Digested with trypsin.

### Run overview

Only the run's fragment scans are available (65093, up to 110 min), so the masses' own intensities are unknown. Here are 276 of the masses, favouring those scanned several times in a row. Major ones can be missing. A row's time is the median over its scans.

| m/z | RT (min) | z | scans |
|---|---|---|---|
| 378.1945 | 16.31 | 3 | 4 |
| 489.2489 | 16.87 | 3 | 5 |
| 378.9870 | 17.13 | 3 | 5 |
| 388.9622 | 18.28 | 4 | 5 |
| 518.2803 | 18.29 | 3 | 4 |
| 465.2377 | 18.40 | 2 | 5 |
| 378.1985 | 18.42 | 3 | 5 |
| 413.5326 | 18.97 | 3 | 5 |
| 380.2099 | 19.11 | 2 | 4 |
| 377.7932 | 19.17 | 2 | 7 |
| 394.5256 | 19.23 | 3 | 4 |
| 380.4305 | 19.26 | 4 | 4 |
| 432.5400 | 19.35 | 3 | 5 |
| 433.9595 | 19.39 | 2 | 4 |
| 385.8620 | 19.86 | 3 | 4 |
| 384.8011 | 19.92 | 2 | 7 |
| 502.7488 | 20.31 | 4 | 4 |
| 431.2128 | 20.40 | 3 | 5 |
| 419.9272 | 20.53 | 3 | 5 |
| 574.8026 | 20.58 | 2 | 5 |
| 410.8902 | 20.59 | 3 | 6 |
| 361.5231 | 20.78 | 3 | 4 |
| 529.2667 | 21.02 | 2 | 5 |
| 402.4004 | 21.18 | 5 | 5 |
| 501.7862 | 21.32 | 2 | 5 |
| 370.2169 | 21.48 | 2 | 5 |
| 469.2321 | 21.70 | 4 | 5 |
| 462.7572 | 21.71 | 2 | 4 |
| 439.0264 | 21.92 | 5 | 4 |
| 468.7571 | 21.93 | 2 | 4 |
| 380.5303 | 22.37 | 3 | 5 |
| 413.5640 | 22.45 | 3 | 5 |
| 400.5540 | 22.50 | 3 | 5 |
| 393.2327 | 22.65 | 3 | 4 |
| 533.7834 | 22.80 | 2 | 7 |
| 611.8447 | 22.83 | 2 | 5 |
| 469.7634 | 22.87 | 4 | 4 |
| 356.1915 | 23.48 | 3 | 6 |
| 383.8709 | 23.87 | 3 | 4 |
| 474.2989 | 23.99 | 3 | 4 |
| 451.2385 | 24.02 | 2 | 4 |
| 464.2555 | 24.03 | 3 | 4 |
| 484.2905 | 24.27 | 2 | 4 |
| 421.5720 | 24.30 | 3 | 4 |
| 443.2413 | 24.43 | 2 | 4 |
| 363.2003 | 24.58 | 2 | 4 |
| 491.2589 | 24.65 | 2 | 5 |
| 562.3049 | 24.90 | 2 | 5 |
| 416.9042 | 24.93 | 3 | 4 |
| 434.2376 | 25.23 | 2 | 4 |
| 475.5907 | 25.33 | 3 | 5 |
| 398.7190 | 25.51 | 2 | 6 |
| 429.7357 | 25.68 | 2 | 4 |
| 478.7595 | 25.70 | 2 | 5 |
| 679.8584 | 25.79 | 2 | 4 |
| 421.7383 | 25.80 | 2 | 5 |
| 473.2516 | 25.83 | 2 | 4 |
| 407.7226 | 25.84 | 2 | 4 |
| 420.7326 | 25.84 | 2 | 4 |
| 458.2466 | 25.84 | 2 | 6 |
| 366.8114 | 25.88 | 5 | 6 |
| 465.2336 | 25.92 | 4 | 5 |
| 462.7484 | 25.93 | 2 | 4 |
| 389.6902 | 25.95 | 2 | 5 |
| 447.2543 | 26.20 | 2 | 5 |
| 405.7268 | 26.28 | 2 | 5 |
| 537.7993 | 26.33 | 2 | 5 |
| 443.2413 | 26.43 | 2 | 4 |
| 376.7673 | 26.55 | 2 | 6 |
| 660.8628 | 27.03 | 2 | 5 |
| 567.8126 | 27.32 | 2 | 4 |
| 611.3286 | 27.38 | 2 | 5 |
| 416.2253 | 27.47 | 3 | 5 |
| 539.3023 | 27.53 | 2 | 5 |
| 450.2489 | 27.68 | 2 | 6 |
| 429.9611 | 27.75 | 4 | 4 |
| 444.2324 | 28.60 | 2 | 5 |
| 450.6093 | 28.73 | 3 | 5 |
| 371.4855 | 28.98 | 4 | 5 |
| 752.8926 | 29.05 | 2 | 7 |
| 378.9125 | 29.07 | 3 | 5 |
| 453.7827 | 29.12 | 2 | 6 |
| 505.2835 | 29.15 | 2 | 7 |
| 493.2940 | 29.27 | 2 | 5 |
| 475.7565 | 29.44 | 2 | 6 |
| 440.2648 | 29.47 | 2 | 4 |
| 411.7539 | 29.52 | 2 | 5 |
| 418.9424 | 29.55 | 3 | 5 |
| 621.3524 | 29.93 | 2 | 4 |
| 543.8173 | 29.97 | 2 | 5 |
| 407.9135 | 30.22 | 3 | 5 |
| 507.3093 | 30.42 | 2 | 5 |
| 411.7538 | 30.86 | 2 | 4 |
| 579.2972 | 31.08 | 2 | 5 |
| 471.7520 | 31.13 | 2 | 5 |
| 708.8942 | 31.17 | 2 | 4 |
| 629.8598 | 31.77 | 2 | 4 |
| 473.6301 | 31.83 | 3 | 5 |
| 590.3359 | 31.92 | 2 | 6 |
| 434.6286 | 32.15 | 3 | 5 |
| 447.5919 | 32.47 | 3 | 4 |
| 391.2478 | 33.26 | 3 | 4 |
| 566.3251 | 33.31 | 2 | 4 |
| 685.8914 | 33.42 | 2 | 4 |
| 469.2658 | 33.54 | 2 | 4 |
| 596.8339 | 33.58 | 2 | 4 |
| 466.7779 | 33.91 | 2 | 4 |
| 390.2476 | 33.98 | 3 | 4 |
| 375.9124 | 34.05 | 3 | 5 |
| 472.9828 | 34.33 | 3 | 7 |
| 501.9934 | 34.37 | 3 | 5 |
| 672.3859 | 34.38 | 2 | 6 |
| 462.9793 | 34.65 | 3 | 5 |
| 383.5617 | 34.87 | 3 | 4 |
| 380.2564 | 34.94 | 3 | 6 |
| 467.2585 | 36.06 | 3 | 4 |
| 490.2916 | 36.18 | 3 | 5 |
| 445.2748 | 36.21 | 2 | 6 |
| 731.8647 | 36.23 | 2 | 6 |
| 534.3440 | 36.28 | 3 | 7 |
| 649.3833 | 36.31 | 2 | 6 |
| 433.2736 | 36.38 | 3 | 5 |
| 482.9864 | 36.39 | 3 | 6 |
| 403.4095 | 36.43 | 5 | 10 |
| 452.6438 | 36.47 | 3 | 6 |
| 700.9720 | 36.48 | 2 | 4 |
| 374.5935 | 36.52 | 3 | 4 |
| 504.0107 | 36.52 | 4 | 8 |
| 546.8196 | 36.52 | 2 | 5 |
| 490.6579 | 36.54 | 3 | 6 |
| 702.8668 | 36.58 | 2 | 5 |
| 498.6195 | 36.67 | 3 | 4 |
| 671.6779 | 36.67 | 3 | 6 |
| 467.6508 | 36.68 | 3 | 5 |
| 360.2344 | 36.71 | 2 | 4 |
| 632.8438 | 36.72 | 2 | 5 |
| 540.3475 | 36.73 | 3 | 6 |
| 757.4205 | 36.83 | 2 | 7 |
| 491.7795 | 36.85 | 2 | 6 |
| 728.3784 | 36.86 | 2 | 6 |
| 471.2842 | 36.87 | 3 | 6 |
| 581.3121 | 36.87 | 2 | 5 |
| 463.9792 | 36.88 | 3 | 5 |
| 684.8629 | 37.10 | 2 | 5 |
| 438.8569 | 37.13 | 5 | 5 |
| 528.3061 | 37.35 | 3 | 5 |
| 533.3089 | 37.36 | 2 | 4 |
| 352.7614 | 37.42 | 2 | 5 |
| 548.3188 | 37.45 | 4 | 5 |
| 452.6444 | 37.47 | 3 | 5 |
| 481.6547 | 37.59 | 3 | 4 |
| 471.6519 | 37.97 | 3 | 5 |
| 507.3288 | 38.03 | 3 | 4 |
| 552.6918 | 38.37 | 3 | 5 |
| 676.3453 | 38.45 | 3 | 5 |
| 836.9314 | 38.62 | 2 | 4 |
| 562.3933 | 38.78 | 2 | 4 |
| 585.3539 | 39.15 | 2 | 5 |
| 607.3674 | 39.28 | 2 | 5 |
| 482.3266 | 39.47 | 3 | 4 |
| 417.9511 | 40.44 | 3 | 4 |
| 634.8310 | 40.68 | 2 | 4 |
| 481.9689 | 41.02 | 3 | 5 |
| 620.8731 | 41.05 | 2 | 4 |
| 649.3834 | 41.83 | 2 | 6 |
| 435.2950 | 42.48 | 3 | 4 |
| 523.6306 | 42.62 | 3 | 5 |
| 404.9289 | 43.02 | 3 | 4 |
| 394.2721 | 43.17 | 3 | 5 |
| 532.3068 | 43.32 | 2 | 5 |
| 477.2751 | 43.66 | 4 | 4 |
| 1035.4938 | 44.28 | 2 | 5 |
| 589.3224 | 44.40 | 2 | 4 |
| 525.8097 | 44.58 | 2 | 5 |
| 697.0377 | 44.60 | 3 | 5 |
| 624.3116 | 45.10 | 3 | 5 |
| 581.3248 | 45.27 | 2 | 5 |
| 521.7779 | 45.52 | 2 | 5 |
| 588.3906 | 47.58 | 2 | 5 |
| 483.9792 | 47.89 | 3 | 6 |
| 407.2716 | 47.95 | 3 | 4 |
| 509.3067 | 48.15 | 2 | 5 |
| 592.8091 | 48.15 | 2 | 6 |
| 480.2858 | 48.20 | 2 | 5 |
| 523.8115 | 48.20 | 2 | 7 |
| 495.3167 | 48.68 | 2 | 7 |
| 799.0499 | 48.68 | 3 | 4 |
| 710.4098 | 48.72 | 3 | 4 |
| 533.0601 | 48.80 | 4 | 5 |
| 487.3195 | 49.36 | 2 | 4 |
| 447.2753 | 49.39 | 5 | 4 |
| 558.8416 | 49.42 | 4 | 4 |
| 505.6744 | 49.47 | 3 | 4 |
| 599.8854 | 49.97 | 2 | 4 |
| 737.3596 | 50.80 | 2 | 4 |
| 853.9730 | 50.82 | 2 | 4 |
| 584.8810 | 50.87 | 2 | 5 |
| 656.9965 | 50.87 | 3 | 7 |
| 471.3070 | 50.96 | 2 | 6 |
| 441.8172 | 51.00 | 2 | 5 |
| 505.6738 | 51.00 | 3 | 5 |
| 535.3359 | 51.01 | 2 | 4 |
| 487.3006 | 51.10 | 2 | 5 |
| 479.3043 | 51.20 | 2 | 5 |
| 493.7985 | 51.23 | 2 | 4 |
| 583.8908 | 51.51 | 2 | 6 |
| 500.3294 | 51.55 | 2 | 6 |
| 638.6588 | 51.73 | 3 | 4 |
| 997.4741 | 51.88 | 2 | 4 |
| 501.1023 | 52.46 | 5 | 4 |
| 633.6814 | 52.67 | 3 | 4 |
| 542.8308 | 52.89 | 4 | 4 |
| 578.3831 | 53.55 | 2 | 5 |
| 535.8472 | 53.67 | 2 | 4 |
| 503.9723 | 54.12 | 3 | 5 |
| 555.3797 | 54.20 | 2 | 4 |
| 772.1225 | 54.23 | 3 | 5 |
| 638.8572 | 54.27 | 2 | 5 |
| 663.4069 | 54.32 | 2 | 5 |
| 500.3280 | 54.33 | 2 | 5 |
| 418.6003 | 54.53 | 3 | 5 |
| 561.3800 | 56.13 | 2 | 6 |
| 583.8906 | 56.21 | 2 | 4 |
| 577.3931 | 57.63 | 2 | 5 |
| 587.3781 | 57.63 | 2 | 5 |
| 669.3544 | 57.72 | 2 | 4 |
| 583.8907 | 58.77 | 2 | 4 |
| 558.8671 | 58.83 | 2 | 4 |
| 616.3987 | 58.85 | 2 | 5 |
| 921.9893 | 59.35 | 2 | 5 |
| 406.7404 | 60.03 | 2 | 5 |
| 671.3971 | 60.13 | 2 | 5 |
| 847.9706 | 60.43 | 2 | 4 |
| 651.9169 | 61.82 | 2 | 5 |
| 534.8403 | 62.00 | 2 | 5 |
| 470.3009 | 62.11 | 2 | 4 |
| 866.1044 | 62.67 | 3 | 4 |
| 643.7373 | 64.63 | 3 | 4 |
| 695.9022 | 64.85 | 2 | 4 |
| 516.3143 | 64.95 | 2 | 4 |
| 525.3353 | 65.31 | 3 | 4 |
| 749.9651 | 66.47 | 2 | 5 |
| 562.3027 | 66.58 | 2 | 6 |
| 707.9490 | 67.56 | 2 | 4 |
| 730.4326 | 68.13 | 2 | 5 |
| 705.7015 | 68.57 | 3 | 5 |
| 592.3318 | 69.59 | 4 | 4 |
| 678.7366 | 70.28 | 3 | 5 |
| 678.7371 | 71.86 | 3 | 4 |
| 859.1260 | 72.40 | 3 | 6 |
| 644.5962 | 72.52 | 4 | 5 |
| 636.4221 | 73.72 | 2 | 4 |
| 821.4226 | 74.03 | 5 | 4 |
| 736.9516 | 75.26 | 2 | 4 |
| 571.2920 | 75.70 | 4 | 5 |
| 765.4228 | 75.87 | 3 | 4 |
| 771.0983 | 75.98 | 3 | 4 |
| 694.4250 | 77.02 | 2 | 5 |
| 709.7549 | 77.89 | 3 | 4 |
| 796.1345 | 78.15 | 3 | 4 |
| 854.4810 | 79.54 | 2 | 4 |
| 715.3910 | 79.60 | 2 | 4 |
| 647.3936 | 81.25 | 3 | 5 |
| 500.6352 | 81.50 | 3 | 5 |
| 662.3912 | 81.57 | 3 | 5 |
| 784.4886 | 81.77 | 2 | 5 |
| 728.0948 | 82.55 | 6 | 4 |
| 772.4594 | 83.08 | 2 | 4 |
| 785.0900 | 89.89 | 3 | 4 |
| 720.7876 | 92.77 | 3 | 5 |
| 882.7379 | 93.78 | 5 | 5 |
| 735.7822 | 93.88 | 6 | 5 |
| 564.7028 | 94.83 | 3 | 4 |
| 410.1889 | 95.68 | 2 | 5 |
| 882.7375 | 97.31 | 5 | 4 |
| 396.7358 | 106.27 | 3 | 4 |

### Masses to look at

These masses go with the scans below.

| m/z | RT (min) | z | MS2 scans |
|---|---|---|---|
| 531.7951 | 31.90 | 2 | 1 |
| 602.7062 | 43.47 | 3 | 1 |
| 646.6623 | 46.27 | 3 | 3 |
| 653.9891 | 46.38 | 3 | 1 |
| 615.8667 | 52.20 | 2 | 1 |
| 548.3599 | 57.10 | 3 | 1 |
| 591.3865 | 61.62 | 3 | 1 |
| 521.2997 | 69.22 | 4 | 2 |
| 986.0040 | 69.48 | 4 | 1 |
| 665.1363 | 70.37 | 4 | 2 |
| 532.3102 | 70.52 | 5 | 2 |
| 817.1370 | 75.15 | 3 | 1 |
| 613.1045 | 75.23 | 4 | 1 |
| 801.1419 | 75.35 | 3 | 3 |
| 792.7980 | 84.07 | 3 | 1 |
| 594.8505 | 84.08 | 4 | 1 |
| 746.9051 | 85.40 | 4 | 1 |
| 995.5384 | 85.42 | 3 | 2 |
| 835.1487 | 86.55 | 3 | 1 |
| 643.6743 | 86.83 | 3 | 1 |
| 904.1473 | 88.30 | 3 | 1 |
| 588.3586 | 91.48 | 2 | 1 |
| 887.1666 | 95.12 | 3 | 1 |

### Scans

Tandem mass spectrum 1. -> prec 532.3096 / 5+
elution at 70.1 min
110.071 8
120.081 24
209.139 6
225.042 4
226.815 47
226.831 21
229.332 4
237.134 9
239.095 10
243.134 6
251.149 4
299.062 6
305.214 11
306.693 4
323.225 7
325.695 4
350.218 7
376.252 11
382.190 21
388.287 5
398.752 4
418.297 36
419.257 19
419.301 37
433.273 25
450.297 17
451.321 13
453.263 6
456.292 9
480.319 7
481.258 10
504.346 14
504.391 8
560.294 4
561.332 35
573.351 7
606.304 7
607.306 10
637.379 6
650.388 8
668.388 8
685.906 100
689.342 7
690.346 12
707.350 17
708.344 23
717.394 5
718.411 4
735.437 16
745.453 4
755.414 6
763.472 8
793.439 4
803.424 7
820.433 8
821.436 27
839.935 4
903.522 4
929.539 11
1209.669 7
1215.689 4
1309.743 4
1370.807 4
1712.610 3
Best candidate: [TMTpro]-AGQFVMLHVPQGEAK[TMTpro]PALR (prob. 99%)
Peak annotations: y10 2+ 685.91, b3 561.33, b2 433.27, imm(F) 120.08, int(MLH) 382.19, y11 2+ 735.44, cleaved tag 305.21, b1 376.25, int(VMLH) 481.26, y4 456.29, imm(H) 110.07, y8 2+ 573.35, y6 2+ 480.32, int(LHV) 350.22, y9 2+ 637.38, y10 1370.81

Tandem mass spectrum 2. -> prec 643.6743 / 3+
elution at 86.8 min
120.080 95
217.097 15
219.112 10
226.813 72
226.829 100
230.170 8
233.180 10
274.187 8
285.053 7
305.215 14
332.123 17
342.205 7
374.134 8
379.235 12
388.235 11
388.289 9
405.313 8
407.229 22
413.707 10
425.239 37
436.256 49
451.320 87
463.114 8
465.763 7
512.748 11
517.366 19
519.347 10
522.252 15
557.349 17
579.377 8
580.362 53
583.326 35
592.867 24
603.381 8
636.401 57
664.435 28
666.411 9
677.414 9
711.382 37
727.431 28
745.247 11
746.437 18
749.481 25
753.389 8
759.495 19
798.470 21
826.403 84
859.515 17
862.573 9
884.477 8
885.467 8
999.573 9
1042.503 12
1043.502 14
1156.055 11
Best candidate: [TMTpro]-MFQDFSAAFEK[TMTpro] (prob. 99%)
Peak annotations: imm(F) 120.08, y1 451.32, b4 826.40, y2 580.36, b1 436.26, b3 711.38, b2 583.33, y3 727.43, y4 798.47, cleaved tag 305.22, b6-H2O M+1 1043.50, b6-H2O 1042.50, int(AF) 219.11

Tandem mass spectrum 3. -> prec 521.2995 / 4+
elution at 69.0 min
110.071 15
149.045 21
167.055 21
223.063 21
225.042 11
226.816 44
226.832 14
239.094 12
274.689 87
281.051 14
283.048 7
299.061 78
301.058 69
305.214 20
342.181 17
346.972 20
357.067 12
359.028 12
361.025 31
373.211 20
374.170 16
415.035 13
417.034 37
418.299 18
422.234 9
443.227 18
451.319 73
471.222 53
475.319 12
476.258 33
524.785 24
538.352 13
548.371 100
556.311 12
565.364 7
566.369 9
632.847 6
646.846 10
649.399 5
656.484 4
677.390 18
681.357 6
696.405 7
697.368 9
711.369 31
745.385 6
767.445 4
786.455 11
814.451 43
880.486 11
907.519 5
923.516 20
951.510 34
Best candidate: [TMTpro]-LGW[Oxidation]HHPPFEIPK[TMTpro] (prob. 75%)
Peak annotations: y2 548.37, y2 2+ 274.69, y1 451.32, int(PPFE) 471.22, b4 814.45, b5 951.51, b5 2+ 476.26, b9 2+ 711.37, b6 2+ 524.79, cleaved tag 305.21, a5 923.52, b3 677.39, b1 418.30, int(PPF) 342.18, int(PFE) 374.17, imm(H) 110.07, b2 475.32, a4 786.46, b8 2+ 646.85, int(PPFEIP) 681.36, a3 649.40

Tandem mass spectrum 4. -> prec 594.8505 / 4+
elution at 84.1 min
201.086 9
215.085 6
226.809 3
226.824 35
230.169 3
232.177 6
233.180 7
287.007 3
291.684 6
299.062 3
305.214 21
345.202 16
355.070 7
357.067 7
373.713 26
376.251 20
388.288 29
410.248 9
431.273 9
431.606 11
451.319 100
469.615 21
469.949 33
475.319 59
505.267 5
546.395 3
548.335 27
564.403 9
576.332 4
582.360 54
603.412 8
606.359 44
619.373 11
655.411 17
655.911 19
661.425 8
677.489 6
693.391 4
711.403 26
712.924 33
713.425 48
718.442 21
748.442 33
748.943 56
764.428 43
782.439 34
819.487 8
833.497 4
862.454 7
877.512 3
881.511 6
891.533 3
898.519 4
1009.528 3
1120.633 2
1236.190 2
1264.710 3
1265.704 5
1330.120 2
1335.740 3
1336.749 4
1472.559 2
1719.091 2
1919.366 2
Best candidate: [TMTpro]-AVMTGLK[TMTpro]DAVAEMK[TMTpro] (prob. 99%)
Peak annotations: y1 451.32, b2 475.32, b9 2+ M+1 748.94, y2 582.36, b8 2+ M+1 713.43, b3 606.36, b5 764.43, y4 782.44, b8 2+ 712.92, b9 2+ 748.44, int(K[TMTpro]D) 548.34, y3 711.40, cleaved tag 305.21, int(GLK[TMTpro]D) 718.44, b1 376.25, b7 2+ M+1 655.91, b7 2+ 655.41, int(K[TMTpro]DA) 619.37, int(AE) 201.09, int(GLK[TMTpro]) 603.41, y2 2+ 291.68, y5 881.51, b11 2+ 833.50, y3-H2O 693.39, b6 877.51, int(LK[TMTpro]) 546.40

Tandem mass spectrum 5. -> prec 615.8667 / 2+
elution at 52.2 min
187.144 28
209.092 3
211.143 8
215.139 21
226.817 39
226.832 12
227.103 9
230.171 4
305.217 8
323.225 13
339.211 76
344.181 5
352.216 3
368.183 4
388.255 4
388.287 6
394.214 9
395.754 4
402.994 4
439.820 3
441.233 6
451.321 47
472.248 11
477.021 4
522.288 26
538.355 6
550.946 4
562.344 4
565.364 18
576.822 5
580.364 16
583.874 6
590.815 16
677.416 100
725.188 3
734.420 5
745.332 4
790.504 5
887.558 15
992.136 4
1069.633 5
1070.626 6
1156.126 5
Best candidate: TIEPLPEK[TMTpro] (prob. 99%)
Peak annotations: y3 677.42, y1 451.32, a2 187.14, b2 215.14, y2 580.36, y5 887.56, int(EP) 227.10, int(PL) 211.14, cleaved tag 305.22, b4 441.23, b3 344.18, y4 790.50, y4 2+ 395.75, y2-H2O 562.34, int(EP-H2O) 209.09

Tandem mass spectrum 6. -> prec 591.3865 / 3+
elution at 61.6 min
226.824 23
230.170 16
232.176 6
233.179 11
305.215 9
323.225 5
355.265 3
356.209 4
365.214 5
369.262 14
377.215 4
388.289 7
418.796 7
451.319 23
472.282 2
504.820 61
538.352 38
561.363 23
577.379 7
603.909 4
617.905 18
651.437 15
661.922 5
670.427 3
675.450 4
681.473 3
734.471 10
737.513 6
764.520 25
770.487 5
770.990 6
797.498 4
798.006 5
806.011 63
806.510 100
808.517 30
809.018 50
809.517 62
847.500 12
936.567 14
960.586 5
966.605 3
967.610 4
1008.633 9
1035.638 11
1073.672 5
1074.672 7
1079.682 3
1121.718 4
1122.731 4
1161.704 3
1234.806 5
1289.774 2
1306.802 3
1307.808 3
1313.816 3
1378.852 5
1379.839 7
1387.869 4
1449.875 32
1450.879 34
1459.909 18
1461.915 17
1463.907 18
Best candidate: [TMTpro]-K[TMTpro]VGDLISK[TMTpro] (prob. 99%)
Peak annotations: b4 2+ 504.82, y2 538.35, y4 764.52, b5 2+ 561.36, y1 451.32, b6 2+ 617.91, y3 651.44, y6 936.57, b1 2+ 369.26, y7 1035.64, cleaved tag 305.22, b4 1008.63, b2 2+ 418.80, b1 737.51, b6 1234.81, b5 M+1 1122.73, b5 1121.72

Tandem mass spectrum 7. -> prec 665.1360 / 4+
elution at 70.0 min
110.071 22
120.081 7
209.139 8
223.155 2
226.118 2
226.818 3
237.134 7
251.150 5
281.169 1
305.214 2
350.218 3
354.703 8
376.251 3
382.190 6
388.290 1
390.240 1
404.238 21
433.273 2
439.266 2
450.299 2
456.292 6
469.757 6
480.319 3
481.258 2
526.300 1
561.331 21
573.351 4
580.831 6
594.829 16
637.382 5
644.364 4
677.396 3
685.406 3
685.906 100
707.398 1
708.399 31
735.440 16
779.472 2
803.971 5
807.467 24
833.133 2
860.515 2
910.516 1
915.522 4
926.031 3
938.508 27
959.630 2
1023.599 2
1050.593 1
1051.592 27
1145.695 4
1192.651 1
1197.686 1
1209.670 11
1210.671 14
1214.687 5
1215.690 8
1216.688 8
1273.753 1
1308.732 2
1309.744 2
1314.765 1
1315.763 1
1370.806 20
The same neutral mass as scan 1, in a different charge state and at about the same time. The peaks in common include that scan's b3, y4, y6 2+, y8 2+, y9 2+, y10, y10 2+ and y11 2+.
Best candidate: [TMTpro]-AGQFVMLHVPQGEAK[TMTpro]PALR (prob. 99%)
Peak annotations: y10 2+ 685.91, b4 708.40, b6 938.51, b7 1051.59, b5 807.47, imm(H) 110.07, b3 561.33, y10 1370.81, b8 2+ 594.83, y11 2+ 735.44, int(HV-CO) 209.14, int(HV) 237.13, imm(F) 120.08, int(MLH) 382.19, y4 456.29, y9 2+ 637.38, int(LH) 251.15, y12 2+ 803.97, b9 2+ 644.36, int(PQGEAK[TMTpro]) 915.52, y8 2+ 573.35, y8 1145.70, y6 2+ 480.32, int(LHV) 350.22, b1 376.25, y10-NH3 2+ 677.40, y14 2+ 926.03, int(VMLH) 481.26, int(PQ) 226.12, y4-NH3 439.27, a5 779.47, y13 2+ 860.52, a7 1023.60, b2 433.27, int(LH-CO) 223.16, y6 959.63, cleaved tag 305.21, a6 910.52, y9 1273.75

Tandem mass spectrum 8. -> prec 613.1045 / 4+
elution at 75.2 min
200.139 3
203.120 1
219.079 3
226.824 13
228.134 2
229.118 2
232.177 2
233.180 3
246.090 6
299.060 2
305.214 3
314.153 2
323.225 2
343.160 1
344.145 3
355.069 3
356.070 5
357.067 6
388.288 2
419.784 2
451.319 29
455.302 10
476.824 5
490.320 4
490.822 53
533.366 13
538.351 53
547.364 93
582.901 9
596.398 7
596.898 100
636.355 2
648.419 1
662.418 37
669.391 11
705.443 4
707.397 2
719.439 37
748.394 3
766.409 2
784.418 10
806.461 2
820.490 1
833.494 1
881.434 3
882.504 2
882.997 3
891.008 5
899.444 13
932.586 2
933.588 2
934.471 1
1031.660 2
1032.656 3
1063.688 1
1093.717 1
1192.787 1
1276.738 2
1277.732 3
Best candidate: [TMTpro]-K[TMTpro]TAALVMNIDDMSK[TMTpro] (prob. 99%)
Peak annotations: b6 2+ 596.90, b5 2+ 547.36, y2 538.35, b4 2+ 490.82, b7 2+ 662.42, b8 2+ 719.44, y1 451.32, y5 899.44, y3 669.39, b3 2+ 455.30, y4 784.42, int(MN) 246.09, b11 2+ 891.01, y5-H2O 881.43, int(NI-CO) 200.14, int(IDD) 344.15, int(MS) 219.08, cleaved tag 305.21, int(NI) 228.13, y4-H2O 766.41, b2 2+ 419.78, int(ID) 229.12, b6 1192.79, b5 1093.72, b10 2+ 833.49, int(NID) 343.16
Likely interfering peptide: [TMTpro]-AWDAWVVAGHAPVR, charge 3, m/z 613.67; its peaks: y6 636.36, y7 707.40, b4 748.39, y8 806.46, b5 934.47

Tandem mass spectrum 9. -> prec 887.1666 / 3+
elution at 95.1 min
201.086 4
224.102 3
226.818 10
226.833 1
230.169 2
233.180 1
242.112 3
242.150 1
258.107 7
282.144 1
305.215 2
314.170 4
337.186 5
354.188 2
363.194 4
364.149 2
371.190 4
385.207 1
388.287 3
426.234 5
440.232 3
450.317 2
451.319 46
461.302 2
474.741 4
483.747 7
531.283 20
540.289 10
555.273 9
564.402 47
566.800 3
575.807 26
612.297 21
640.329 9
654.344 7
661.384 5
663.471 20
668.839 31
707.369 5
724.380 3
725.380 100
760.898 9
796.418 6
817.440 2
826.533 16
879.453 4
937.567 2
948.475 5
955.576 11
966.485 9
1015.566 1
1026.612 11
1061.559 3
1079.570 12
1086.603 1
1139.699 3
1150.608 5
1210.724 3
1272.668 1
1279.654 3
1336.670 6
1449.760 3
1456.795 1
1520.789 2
Best candidate: [TMTpro]-TM[Oxidation]TAPGSLAEGLALAEYVLK[TMTpro] (prob. 99%)
Peak annotations: b4 725.38, y2 564.40, y1 451.32, y3 663.47, y4 826.53, b8 1079.57, y5 955.58, y6 1026.61, b7 966.49, int(PGSLAE) 555.27, int(AEG) 258.11, b3 654.34, b11 1336.67, b9 1150.61, int(PGSLA) 426.23, b7-H2O 948.48, b4-CH4SO 661.38, b4-H2O 707.37, b6 879.45, int(LAE) 314.17, int(LAEG) 371.19, int(AE) 201.09, b8-H2O 1061.56, b10 1279.65, int(PGS) 242.11, y7 1139.70, y8 1210.72, int(PGS-H2O) 224.10, b12 1449.76, y5-H2O 937.57, cleaved tag 305.22, b13 1520.79, int(AEY) 364.15, int(ALAE) 385.21, b8-CH4SO 1015.57, b11-CH4SO 1272.67, b9-CH4SO 1086.60, int(GLA) 242.15, b13-CH4SO 1456.80

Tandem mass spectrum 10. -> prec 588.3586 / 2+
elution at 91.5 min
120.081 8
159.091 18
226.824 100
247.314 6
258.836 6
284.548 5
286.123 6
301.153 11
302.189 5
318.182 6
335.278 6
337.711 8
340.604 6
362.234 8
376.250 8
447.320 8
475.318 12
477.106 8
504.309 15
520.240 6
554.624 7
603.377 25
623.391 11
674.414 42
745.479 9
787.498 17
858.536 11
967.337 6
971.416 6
Best candidate: [TMTpro]-AQVALAWL (prob. 99%)
Peak annotations: b4 674.41, b3 603.38, imm(W) 159.09, b5 787.50, b2 504.31, b6 858.54, b1 376.25, y2 318.18

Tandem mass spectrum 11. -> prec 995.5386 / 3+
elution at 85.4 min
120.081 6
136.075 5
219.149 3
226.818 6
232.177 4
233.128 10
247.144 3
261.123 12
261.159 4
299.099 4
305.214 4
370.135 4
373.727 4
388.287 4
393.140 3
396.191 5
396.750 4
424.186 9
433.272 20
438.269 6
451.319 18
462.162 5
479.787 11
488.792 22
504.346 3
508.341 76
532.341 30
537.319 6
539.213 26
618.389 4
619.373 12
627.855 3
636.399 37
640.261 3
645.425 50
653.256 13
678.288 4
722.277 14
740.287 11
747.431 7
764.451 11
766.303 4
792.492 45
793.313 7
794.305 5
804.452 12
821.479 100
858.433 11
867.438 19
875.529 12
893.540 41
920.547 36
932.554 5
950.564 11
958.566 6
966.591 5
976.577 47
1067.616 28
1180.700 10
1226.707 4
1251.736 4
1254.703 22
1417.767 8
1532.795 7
Best candidate: [TMTpro]-QVLFTTPYYDNSALFVGQQGK[TMTpro] (prob. 99%)
Peak annotations: y5 821.48, y2 508.34, b3 645.43, b6-H2O 976.58, b4 792.49, b5 893.54, y3 636.40, y6 920.55, b2 532.34, y7 1067.62, int(PYYD) 539.21, b8 1254.70, b1 433.27, y1 451.32, int(PYYDN) 653.26, b5-H2O 875.53, y5-NH3 804.45, y3-NH3 619.37, int(PY) 261.12, int(PYYDNS) 740.29, y4 764.45, y8 1180.70, int(PY-CO) 233.13, int(PYY) 424.19, b9 1417.77, y4-NH3 747.43, b10 1532.80, imm(F) 120.08, imm(Y) 136.08, cleaved tag 305.21, int(LF) 261.16, y9 1251.74, y3-H2O 618.39, a8 1226.71, int(YDN) 393.14, a2 504.35, int(FV-CO) 219.15, int(FV) 247.14

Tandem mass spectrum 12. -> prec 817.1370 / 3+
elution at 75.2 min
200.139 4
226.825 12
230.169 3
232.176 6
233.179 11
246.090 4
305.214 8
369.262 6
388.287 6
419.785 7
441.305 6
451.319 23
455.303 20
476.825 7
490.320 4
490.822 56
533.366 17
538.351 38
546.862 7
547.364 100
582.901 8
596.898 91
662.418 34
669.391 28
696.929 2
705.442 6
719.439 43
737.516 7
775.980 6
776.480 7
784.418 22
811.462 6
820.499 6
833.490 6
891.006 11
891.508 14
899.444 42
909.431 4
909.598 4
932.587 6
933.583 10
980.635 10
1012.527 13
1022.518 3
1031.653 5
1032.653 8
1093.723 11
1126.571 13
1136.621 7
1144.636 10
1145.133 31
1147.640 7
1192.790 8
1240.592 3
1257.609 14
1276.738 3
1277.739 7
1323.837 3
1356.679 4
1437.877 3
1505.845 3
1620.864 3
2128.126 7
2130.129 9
The same neutral mass as scan 8, in a different charge state and at about the same time. The peaks in common include scan 8's b8 2+, b10 2+, b11 2+, y1, y2, y3, y4 and y5.
Best candidate: [TMTpro]-K[TMTpro]TAALVMNIDDMSK[TMTpro] (prob. 99%)
Peak annotations: b5 2+ 547.36, b6 2+ 596.90, b4 2+ 490.82, b8 2+ 719.44, y5 899.44, y2 538.35, b7 2+ 662.42, y3 669.39, y1 451.32, y4 784.42, b3 2+ 455.30, b11 2+ M+1 891.51, y8 1257.61, y6 1012.53, y7 1126.57, b11 2+ 891.01, b5 1093.72, b4 980.64, cleaved tag 305.21, b6 1192.79, b1 737.52, b2 2+ 419.79, b9 2+ M+1 776.48, precursor-NH3 3+ 811.46, b1 2+ 369.26, b10 2+ 833.49, b9 2+ 775.98, int(MN) 246.09, y9 1356.68, b3 909.60, b7 1323.84, y8-NH3 1240.59, b8 1437.88

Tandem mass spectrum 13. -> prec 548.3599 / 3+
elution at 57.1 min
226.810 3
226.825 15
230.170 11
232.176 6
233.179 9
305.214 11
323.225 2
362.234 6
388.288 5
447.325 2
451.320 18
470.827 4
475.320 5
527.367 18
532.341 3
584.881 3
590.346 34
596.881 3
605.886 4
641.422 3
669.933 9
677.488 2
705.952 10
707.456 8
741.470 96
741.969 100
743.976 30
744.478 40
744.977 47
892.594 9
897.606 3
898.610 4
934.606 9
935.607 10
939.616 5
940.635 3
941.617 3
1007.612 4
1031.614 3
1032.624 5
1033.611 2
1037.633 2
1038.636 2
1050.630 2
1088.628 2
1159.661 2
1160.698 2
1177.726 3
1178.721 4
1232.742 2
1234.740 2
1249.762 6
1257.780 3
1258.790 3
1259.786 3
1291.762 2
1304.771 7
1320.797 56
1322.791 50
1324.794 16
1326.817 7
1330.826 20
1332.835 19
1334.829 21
Best candidate: [TMTpro]-GLDLGK[TMTpro]K[TMTpro] (prob. 90%)
Peak annotations: b3 590.35, y1 451.32, y4 2+ 527.37, cleaved tag 305.21, b1 362.23, b2 475.32, y3 2+ 470.83, y3 940.64, b6 2+ 596.88, y6 2+ 641.42, y5 2+ 584.88, a2 447.33

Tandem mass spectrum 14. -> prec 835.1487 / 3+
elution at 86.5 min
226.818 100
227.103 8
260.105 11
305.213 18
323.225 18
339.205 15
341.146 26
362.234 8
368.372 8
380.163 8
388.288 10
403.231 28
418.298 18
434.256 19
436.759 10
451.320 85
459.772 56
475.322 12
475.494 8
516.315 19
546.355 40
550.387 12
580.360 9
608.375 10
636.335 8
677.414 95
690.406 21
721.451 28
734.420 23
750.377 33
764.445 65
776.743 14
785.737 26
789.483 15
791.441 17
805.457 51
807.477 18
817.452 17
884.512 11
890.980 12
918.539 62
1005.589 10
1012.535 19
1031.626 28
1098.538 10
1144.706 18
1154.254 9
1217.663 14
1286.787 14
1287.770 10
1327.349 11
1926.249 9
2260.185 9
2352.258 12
Best candidate: [TMTpro]-LQMQLIIAAPENISPEK[TMTpro] (prob. 99%)
Peak annotations: y3 677.41, y1 451.32, y4 764.45, b5 918.54, b4 805.46, b2 546.36, b6 1031.63, int(PEN) 341.15, cleaved tag 305.21, b7 1144.71, b1 418.30, y8 1217.66, b9 1286.79, int(QM) 260.11, y2 580.36, int(PE) 227.10, y9-NH3 2+ 636.34

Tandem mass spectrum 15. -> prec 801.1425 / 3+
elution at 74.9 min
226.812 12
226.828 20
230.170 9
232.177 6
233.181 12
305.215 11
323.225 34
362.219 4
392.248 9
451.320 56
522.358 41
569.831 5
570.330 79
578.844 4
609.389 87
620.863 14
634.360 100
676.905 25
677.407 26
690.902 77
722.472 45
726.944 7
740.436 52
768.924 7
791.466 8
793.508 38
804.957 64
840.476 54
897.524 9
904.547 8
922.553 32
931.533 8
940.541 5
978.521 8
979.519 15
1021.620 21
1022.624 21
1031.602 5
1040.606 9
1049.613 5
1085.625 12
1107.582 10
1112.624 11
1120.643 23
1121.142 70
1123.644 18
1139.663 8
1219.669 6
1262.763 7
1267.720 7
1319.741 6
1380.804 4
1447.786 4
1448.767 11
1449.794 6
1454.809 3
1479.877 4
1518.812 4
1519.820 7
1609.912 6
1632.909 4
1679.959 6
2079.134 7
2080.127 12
Best candidate: none found

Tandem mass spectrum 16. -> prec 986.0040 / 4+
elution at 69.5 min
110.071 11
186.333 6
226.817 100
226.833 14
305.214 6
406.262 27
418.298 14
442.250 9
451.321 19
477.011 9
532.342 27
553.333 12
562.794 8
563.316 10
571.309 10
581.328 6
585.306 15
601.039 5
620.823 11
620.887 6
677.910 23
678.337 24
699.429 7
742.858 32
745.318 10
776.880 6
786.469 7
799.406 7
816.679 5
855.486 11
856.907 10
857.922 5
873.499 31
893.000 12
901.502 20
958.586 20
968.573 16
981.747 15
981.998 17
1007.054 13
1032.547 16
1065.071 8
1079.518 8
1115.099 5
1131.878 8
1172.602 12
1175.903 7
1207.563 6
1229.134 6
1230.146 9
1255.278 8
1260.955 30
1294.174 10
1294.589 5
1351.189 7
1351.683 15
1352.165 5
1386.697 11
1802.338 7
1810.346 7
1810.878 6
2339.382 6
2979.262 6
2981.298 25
Best candidate: [TMTpro]-INPGTNMHADEIDTDLDSDLDNEK[TMTpro]EVK[TMTpro] (prob. 99%)
Peak annotations: b11 2+ 742.86, b2 532.34, b10 2+ 678.34, y6 2+ 677.91, b6 901.50, y1 451.32, precursor-NH3 4+ M+1 982.00, b7 1032.55, b8 2+ 585.31, precursor-NH3 4+ 981.75, y18 2+ M+1 1351.68, b1 418.30, y12 2+ 1007.05, y15 2+ 1172.60, y10 2+ 893.00, y19 2+ 1386.70, b9 2+ 620.82, imm(H) 110.07, b13 2+ 856.91, y18 2+ 1351.19, b12 2+ 799.41, cleaved tag 305.21, y5 2+ 620.89, y16 2+ 1229.13, y14 2+ 1115.10

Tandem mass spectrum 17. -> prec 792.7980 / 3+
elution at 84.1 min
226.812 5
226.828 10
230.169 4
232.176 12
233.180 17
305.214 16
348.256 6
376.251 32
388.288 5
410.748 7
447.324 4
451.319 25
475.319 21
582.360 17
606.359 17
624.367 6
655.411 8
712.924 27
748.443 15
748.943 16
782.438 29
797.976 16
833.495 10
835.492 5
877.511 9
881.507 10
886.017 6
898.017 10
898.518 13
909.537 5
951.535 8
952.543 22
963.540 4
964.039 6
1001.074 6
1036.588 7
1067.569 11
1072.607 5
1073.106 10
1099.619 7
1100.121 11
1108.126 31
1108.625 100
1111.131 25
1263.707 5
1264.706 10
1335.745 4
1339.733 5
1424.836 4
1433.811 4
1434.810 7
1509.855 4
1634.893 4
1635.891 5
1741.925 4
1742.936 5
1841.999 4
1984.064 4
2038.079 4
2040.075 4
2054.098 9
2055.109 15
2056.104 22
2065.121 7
The same neutral mass as scan 4, at another charge and at about the same time. Recurring here: scan 4's b7 2+, b8 2+, b9 2+, b11 2+, y1, y2, y4 and y5.
Best candidate: [TMTpro]-AVMTGLK[TMTpro]DAVAEMK[TMTpro] (prob. 99%)
Peak annotations: b1 376.25, y4 782.44, b8 2+ 712.92, y1 451.32, y6 952.54, b2 475.32, y2 582.36, b3 606.36, b9 2+ M+1 748.94, b10 2+ 797.98, cleaved tag 305.21, b9 2+ 748.44, b12 2+ M+1 898.52, y7 1067.57, b11 2+ 833.50, y5 881.51, b12 2+ 898.02, b6 877.51, b7 2+ 655.41, y12 2+ 951.54, a1 348.26, y11 2+ 886.02, b13 2+ M+1 964.04, y13 2+ 1001.07, y10 2+ 835.49, b13 2+ 963.54, a2 447.32, b8 1424.84

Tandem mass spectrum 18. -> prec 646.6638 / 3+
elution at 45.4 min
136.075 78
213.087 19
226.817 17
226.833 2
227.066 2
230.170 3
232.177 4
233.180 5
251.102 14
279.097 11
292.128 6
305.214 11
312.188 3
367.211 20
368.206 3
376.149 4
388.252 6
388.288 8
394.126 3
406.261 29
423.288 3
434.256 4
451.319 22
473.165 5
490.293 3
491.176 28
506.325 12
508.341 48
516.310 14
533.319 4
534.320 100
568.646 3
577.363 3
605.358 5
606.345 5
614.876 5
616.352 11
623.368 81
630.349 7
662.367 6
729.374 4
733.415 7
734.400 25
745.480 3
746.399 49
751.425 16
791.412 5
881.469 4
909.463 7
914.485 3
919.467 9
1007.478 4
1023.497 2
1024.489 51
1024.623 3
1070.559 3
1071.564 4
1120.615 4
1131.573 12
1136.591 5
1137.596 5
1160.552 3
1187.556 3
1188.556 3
Best candidate: [TMTpro]-TQPDYDYQDGK[TMTpro] (prob. 99%)
Peak annotations: b2 534.32, y3 623.37, imm(Y) 136.08, b6 1024.49, b4 746.40, y2 508.34, b1 406.26, int(PDYD) 491.18, y4-NH3 734.40, y1 451.32, y4-H2O 2+ 367.21, int(PD) 213.09, y4 751.43, b2-H2O 516.31, int(DY-CO) 251.10, a2 506.33, int(DY) 279.10, cleaved tag 305.21, y4-H2O 733.42, b5 909.46, int(YQ) 292.13, y3-NH3 606.35, y3-H2O 605.36, b4-NH3 729.37, int(PDY) 376.15, a5 881.47, y3 2+ 312.19, b7 M+1 1188.56, b7 1187.56, y5 914.49, int(DYD) 394.13

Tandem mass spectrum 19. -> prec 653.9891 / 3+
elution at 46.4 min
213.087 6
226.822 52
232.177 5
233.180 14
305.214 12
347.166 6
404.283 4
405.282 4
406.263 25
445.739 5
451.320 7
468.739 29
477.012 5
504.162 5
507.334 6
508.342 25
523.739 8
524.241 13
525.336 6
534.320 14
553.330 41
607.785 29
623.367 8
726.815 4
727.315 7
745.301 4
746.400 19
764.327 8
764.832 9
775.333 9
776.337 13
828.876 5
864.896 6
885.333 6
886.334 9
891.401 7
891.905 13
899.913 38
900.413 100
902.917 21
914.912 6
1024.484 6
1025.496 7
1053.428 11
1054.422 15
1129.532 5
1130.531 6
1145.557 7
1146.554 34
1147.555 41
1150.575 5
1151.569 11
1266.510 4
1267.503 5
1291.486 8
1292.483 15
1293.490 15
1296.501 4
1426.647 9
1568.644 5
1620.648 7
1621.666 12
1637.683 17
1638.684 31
Compared with scan 18, the neutral mass is about 21.98 Da heavier. The peaks in common include that scan's b1, b2, b4, b6, y1 and y2.
Best candidate: [TMTpro]-TQPDYDYQDGK[TMTpro] and a sodium ion in place of a proton (+21.982 Da), position not fixed by the fragments (prob. 90%)
Peak annotations: y7 2+ 607.79, y5 2+ 468.74, b1 406.26, y2 508.34, b4 746.40, b2 534.32, cleaved tag 305.21, y9 1426.65, y1 451.32, b6 1024.48

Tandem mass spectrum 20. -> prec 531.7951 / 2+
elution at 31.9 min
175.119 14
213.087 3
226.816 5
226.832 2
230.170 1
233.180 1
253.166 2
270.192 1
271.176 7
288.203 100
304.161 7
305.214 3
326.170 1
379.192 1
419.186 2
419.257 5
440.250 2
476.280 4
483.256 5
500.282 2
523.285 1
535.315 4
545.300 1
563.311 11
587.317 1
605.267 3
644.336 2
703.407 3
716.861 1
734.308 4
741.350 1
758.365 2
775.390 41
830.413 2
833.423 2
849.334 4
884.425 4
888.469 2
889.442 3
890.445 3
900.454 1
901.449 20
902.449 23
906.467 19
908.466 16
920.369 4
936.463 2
Best candidate: [TMTpro]-NGSPDLR (prob. 99%)
Peak annotations: y2 288.20, b5 775.39, y1 175.12, b3 563.31, y2-NH3 271.18, b1 419.26, y4-NH3 483.26, a3 535.32, b2 476.28, int(PD) 213.09, cleaved tag 305.21, y6 644.34, b5-NH3 758.37, y4 500.28, b6 888.47, int(PDL) 326.17, y2-H2O 270.19, precursor-NH3 2+ 523.29, b3-H2O 545.30, y5 587.32

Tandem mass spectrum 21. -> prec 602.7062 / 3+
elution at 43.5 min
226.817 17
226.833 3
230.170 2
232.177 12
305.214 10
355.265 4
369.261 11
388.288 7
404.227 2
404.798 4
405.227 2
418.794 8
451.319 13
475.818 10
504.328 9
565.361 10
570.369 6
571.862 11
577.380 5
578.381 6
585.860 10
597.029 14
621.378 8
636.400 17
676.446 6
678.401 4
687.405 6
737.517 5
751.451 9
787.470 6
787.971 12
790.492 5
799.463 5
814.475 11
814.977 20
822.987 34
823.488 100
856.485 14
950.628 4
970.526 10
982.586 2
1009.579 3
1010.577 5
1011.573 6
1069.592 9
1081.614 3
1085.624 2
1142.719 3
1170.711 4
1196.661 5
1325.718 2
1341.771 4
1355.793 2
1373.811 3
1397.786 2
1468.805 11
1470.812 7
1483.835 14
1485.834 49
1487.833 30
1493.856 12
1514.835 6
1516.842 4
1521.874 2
Best candidate: [TMTpro]-K[TMTpro]VNGYANK[TMTpro] (prob. 99%)
Peak annotations: y3 636.40, precursor-NH3 3+ 597.03, y5 856.49, y1 451.32, b1 2+ 369.26, y2 565.36, b5 2+ 585.86, cleaved tag 305.21, y6 970.53, b3 2+ 475.82, y7 1069.59, b4 2+ 504.33, b6 2+ 621.38, b2 2+ 418.79, b1 737.52, y4 799.46, b7 2+ 678.40, b3 950.63, b5 1170.71, a5 1142.72, b7 1355.79

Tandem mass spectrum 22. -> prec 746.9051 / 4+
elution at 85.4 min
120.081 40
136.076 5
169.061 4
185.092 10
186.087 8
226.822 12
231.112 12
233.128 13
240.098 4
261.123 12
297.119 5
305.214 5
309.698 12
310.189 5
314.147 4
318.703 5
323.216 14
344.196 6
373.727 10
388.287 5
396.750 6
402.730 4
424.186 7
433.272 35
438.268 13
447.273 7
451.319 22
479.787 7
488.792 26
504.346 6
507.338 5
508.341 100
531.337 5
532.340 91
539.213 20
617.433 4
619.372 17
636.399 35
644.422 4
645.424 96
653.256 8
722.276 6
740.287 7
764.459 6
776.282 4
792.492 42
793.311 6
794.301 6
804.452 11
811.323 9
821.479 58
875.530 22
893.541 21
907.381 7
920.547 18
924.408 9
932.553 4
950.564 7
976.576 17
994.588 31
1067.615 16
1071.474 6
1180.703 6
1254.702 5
The same neutral mass as scan 11, at another charge and at about the same time. The peaks in common include scan 11's y1, y2, y3, y4, y5, y6, y7 and y8.
Best candidate: [TMTpro]-QVLFTTPYYDNSALFVGQQGK[TMTpro] (prob. 99%)
Peak annotations: y2 508.34, b3 645.42, b2 532.34, y5 821.48, b4 792.49, imm(F) 120.08, b1 433.27, y3 636.40, b6 994.59, b5-H2O 875.53, y1 451.32, b5 893.54, int(PYYD) 539.21, y6 920.55, b6-H2O 976.58, y3-NH3 619.37, y7 1067.62, int(PY-CO) 233.13, int(PY) 261.12, y5-NH3 804.45, int(GQ) 186.09, int(PYYDN) 653.26, int(PYYDNS) 740.29, int(PYY) 424.19, y4 764.46, a2 504.35, y8 1180.70, cleaved tag 305.21, imm(Y) 136.08, b8 1254.70, y3-NH3 2+ 310.19, y3 2+ 318.70, y5-NH3 2+ 402.73, a3 617.43, int(GQQ) 314.15

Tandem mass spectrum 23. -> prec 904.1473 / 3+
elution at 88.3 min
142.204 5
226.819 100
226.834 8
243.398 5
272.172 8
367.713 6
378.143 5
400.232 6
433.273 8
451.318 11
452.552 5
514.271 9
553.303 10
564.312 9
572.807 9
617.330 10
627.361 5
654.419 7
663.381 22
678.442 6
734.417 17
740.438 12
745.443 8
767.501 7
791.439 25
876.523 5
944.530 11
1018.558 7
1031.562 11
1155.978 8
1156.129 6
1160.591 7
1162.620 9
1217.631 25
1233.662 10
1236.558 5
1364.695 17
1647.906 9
Best candidate: [TMTpro]-QMVAGLNSGALFGESGFLLNQPR (prob. 99%)
Peak annotations: y11 1217.63, b5 791.44, b3 663.38, y12 1364.70, b4 734.42, y6 740.44, y9 1031.56, y8 944.53, b10 1233.66, y4 514.27, b2 564.31, b9 1162.62, y2 272.17, b1 433.27, b7 1018.56, y3 400.23, y5 627.36

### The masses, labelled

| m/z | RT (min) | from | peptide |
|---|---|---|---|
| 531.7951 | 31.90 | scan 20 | [TMTpro]-NGSPDLR |
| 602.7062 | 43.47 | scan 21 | [TMTpro]-K[TMTpro]VNGYANK[TMTpro] |
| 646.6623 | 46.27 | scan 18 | [TMTpro]-TQPDYDYQDGK[TMTpro] |
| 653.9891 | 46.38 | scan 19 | [TMTpro]-TQPDYDYQDGK[TMTpro] plus a sodium ion in place of a proton (+21.982 Da), site not determined |
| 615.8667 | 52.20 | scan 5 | TIEPLPEK[TMTpro] |
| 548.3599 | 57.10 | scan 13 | [TMTpro]-GLDLGK[TMTpro]K[TMTpro] |
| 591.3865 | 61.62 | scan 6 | [TMTpro]-K[TMTpro]VGDLISK[TMTpro] |
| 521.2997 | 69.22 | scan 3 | [TMTpro]-LGW[Oxidation]HHPPFEIPK[TMTpro] (uncertain) |
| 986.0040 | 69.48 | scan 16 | [TMTpro]-INPGTNMHADEIDTDLDSDLDNEK[TMTpro]EVK[TMTpro] |
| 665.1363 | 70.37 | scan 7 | [TMTpro]-AGQFVMLHVPQGEAK[TMTpro]PALR |
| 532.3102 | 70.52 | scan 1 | [TMTpro]-AGQFVMLHVPQGEAK[TMTpro]PALR |
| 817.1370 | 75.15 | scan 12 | [TMTpro]-K[TMTpro]TAALVMNIDDMSK[TMTpro] |
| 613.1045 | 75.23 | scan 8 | [TMTpro]-K[TMTpro]TAALVMNIDDMSK[TMTpro] |
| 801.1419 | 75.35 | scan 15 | unlabelled |
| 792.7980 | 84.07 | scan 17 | [TMTpro]-AVMTGLK[TMTpro]DAVAEMK[TMTpro] |
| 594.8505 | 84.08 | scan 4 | [TMTpro]-AVMTGLK[TMTpro]DAVAEMK[TMTpro] |
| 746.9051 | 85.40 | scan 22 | [TMTpro]-QVLFTTPYYDNSALFVGQQGK[TMTpro] |
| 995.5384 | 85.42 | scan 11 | [TMTpro]-QVLFTTPYYDNSALFVGQQGK[TMTpro] |
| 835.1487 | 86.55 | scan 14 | [TMTpro]-LQMQLIIAAPENISPEK[TMTpro] |
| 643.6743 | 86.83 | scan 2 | [TMTpro]-MFQDFSAAFEK[TMTpro] |
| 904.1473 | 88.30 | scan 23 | [TMTpro]-QMVAGLNSGALFGESGFLLNQPR |
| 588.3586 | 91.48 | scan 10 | [TMTpro]-AQVALAWL |
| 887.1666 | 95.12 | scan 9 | [TMTpro]-TM[Oxidation]TAPGSLAEGLALAEYVLK[TMTpro] |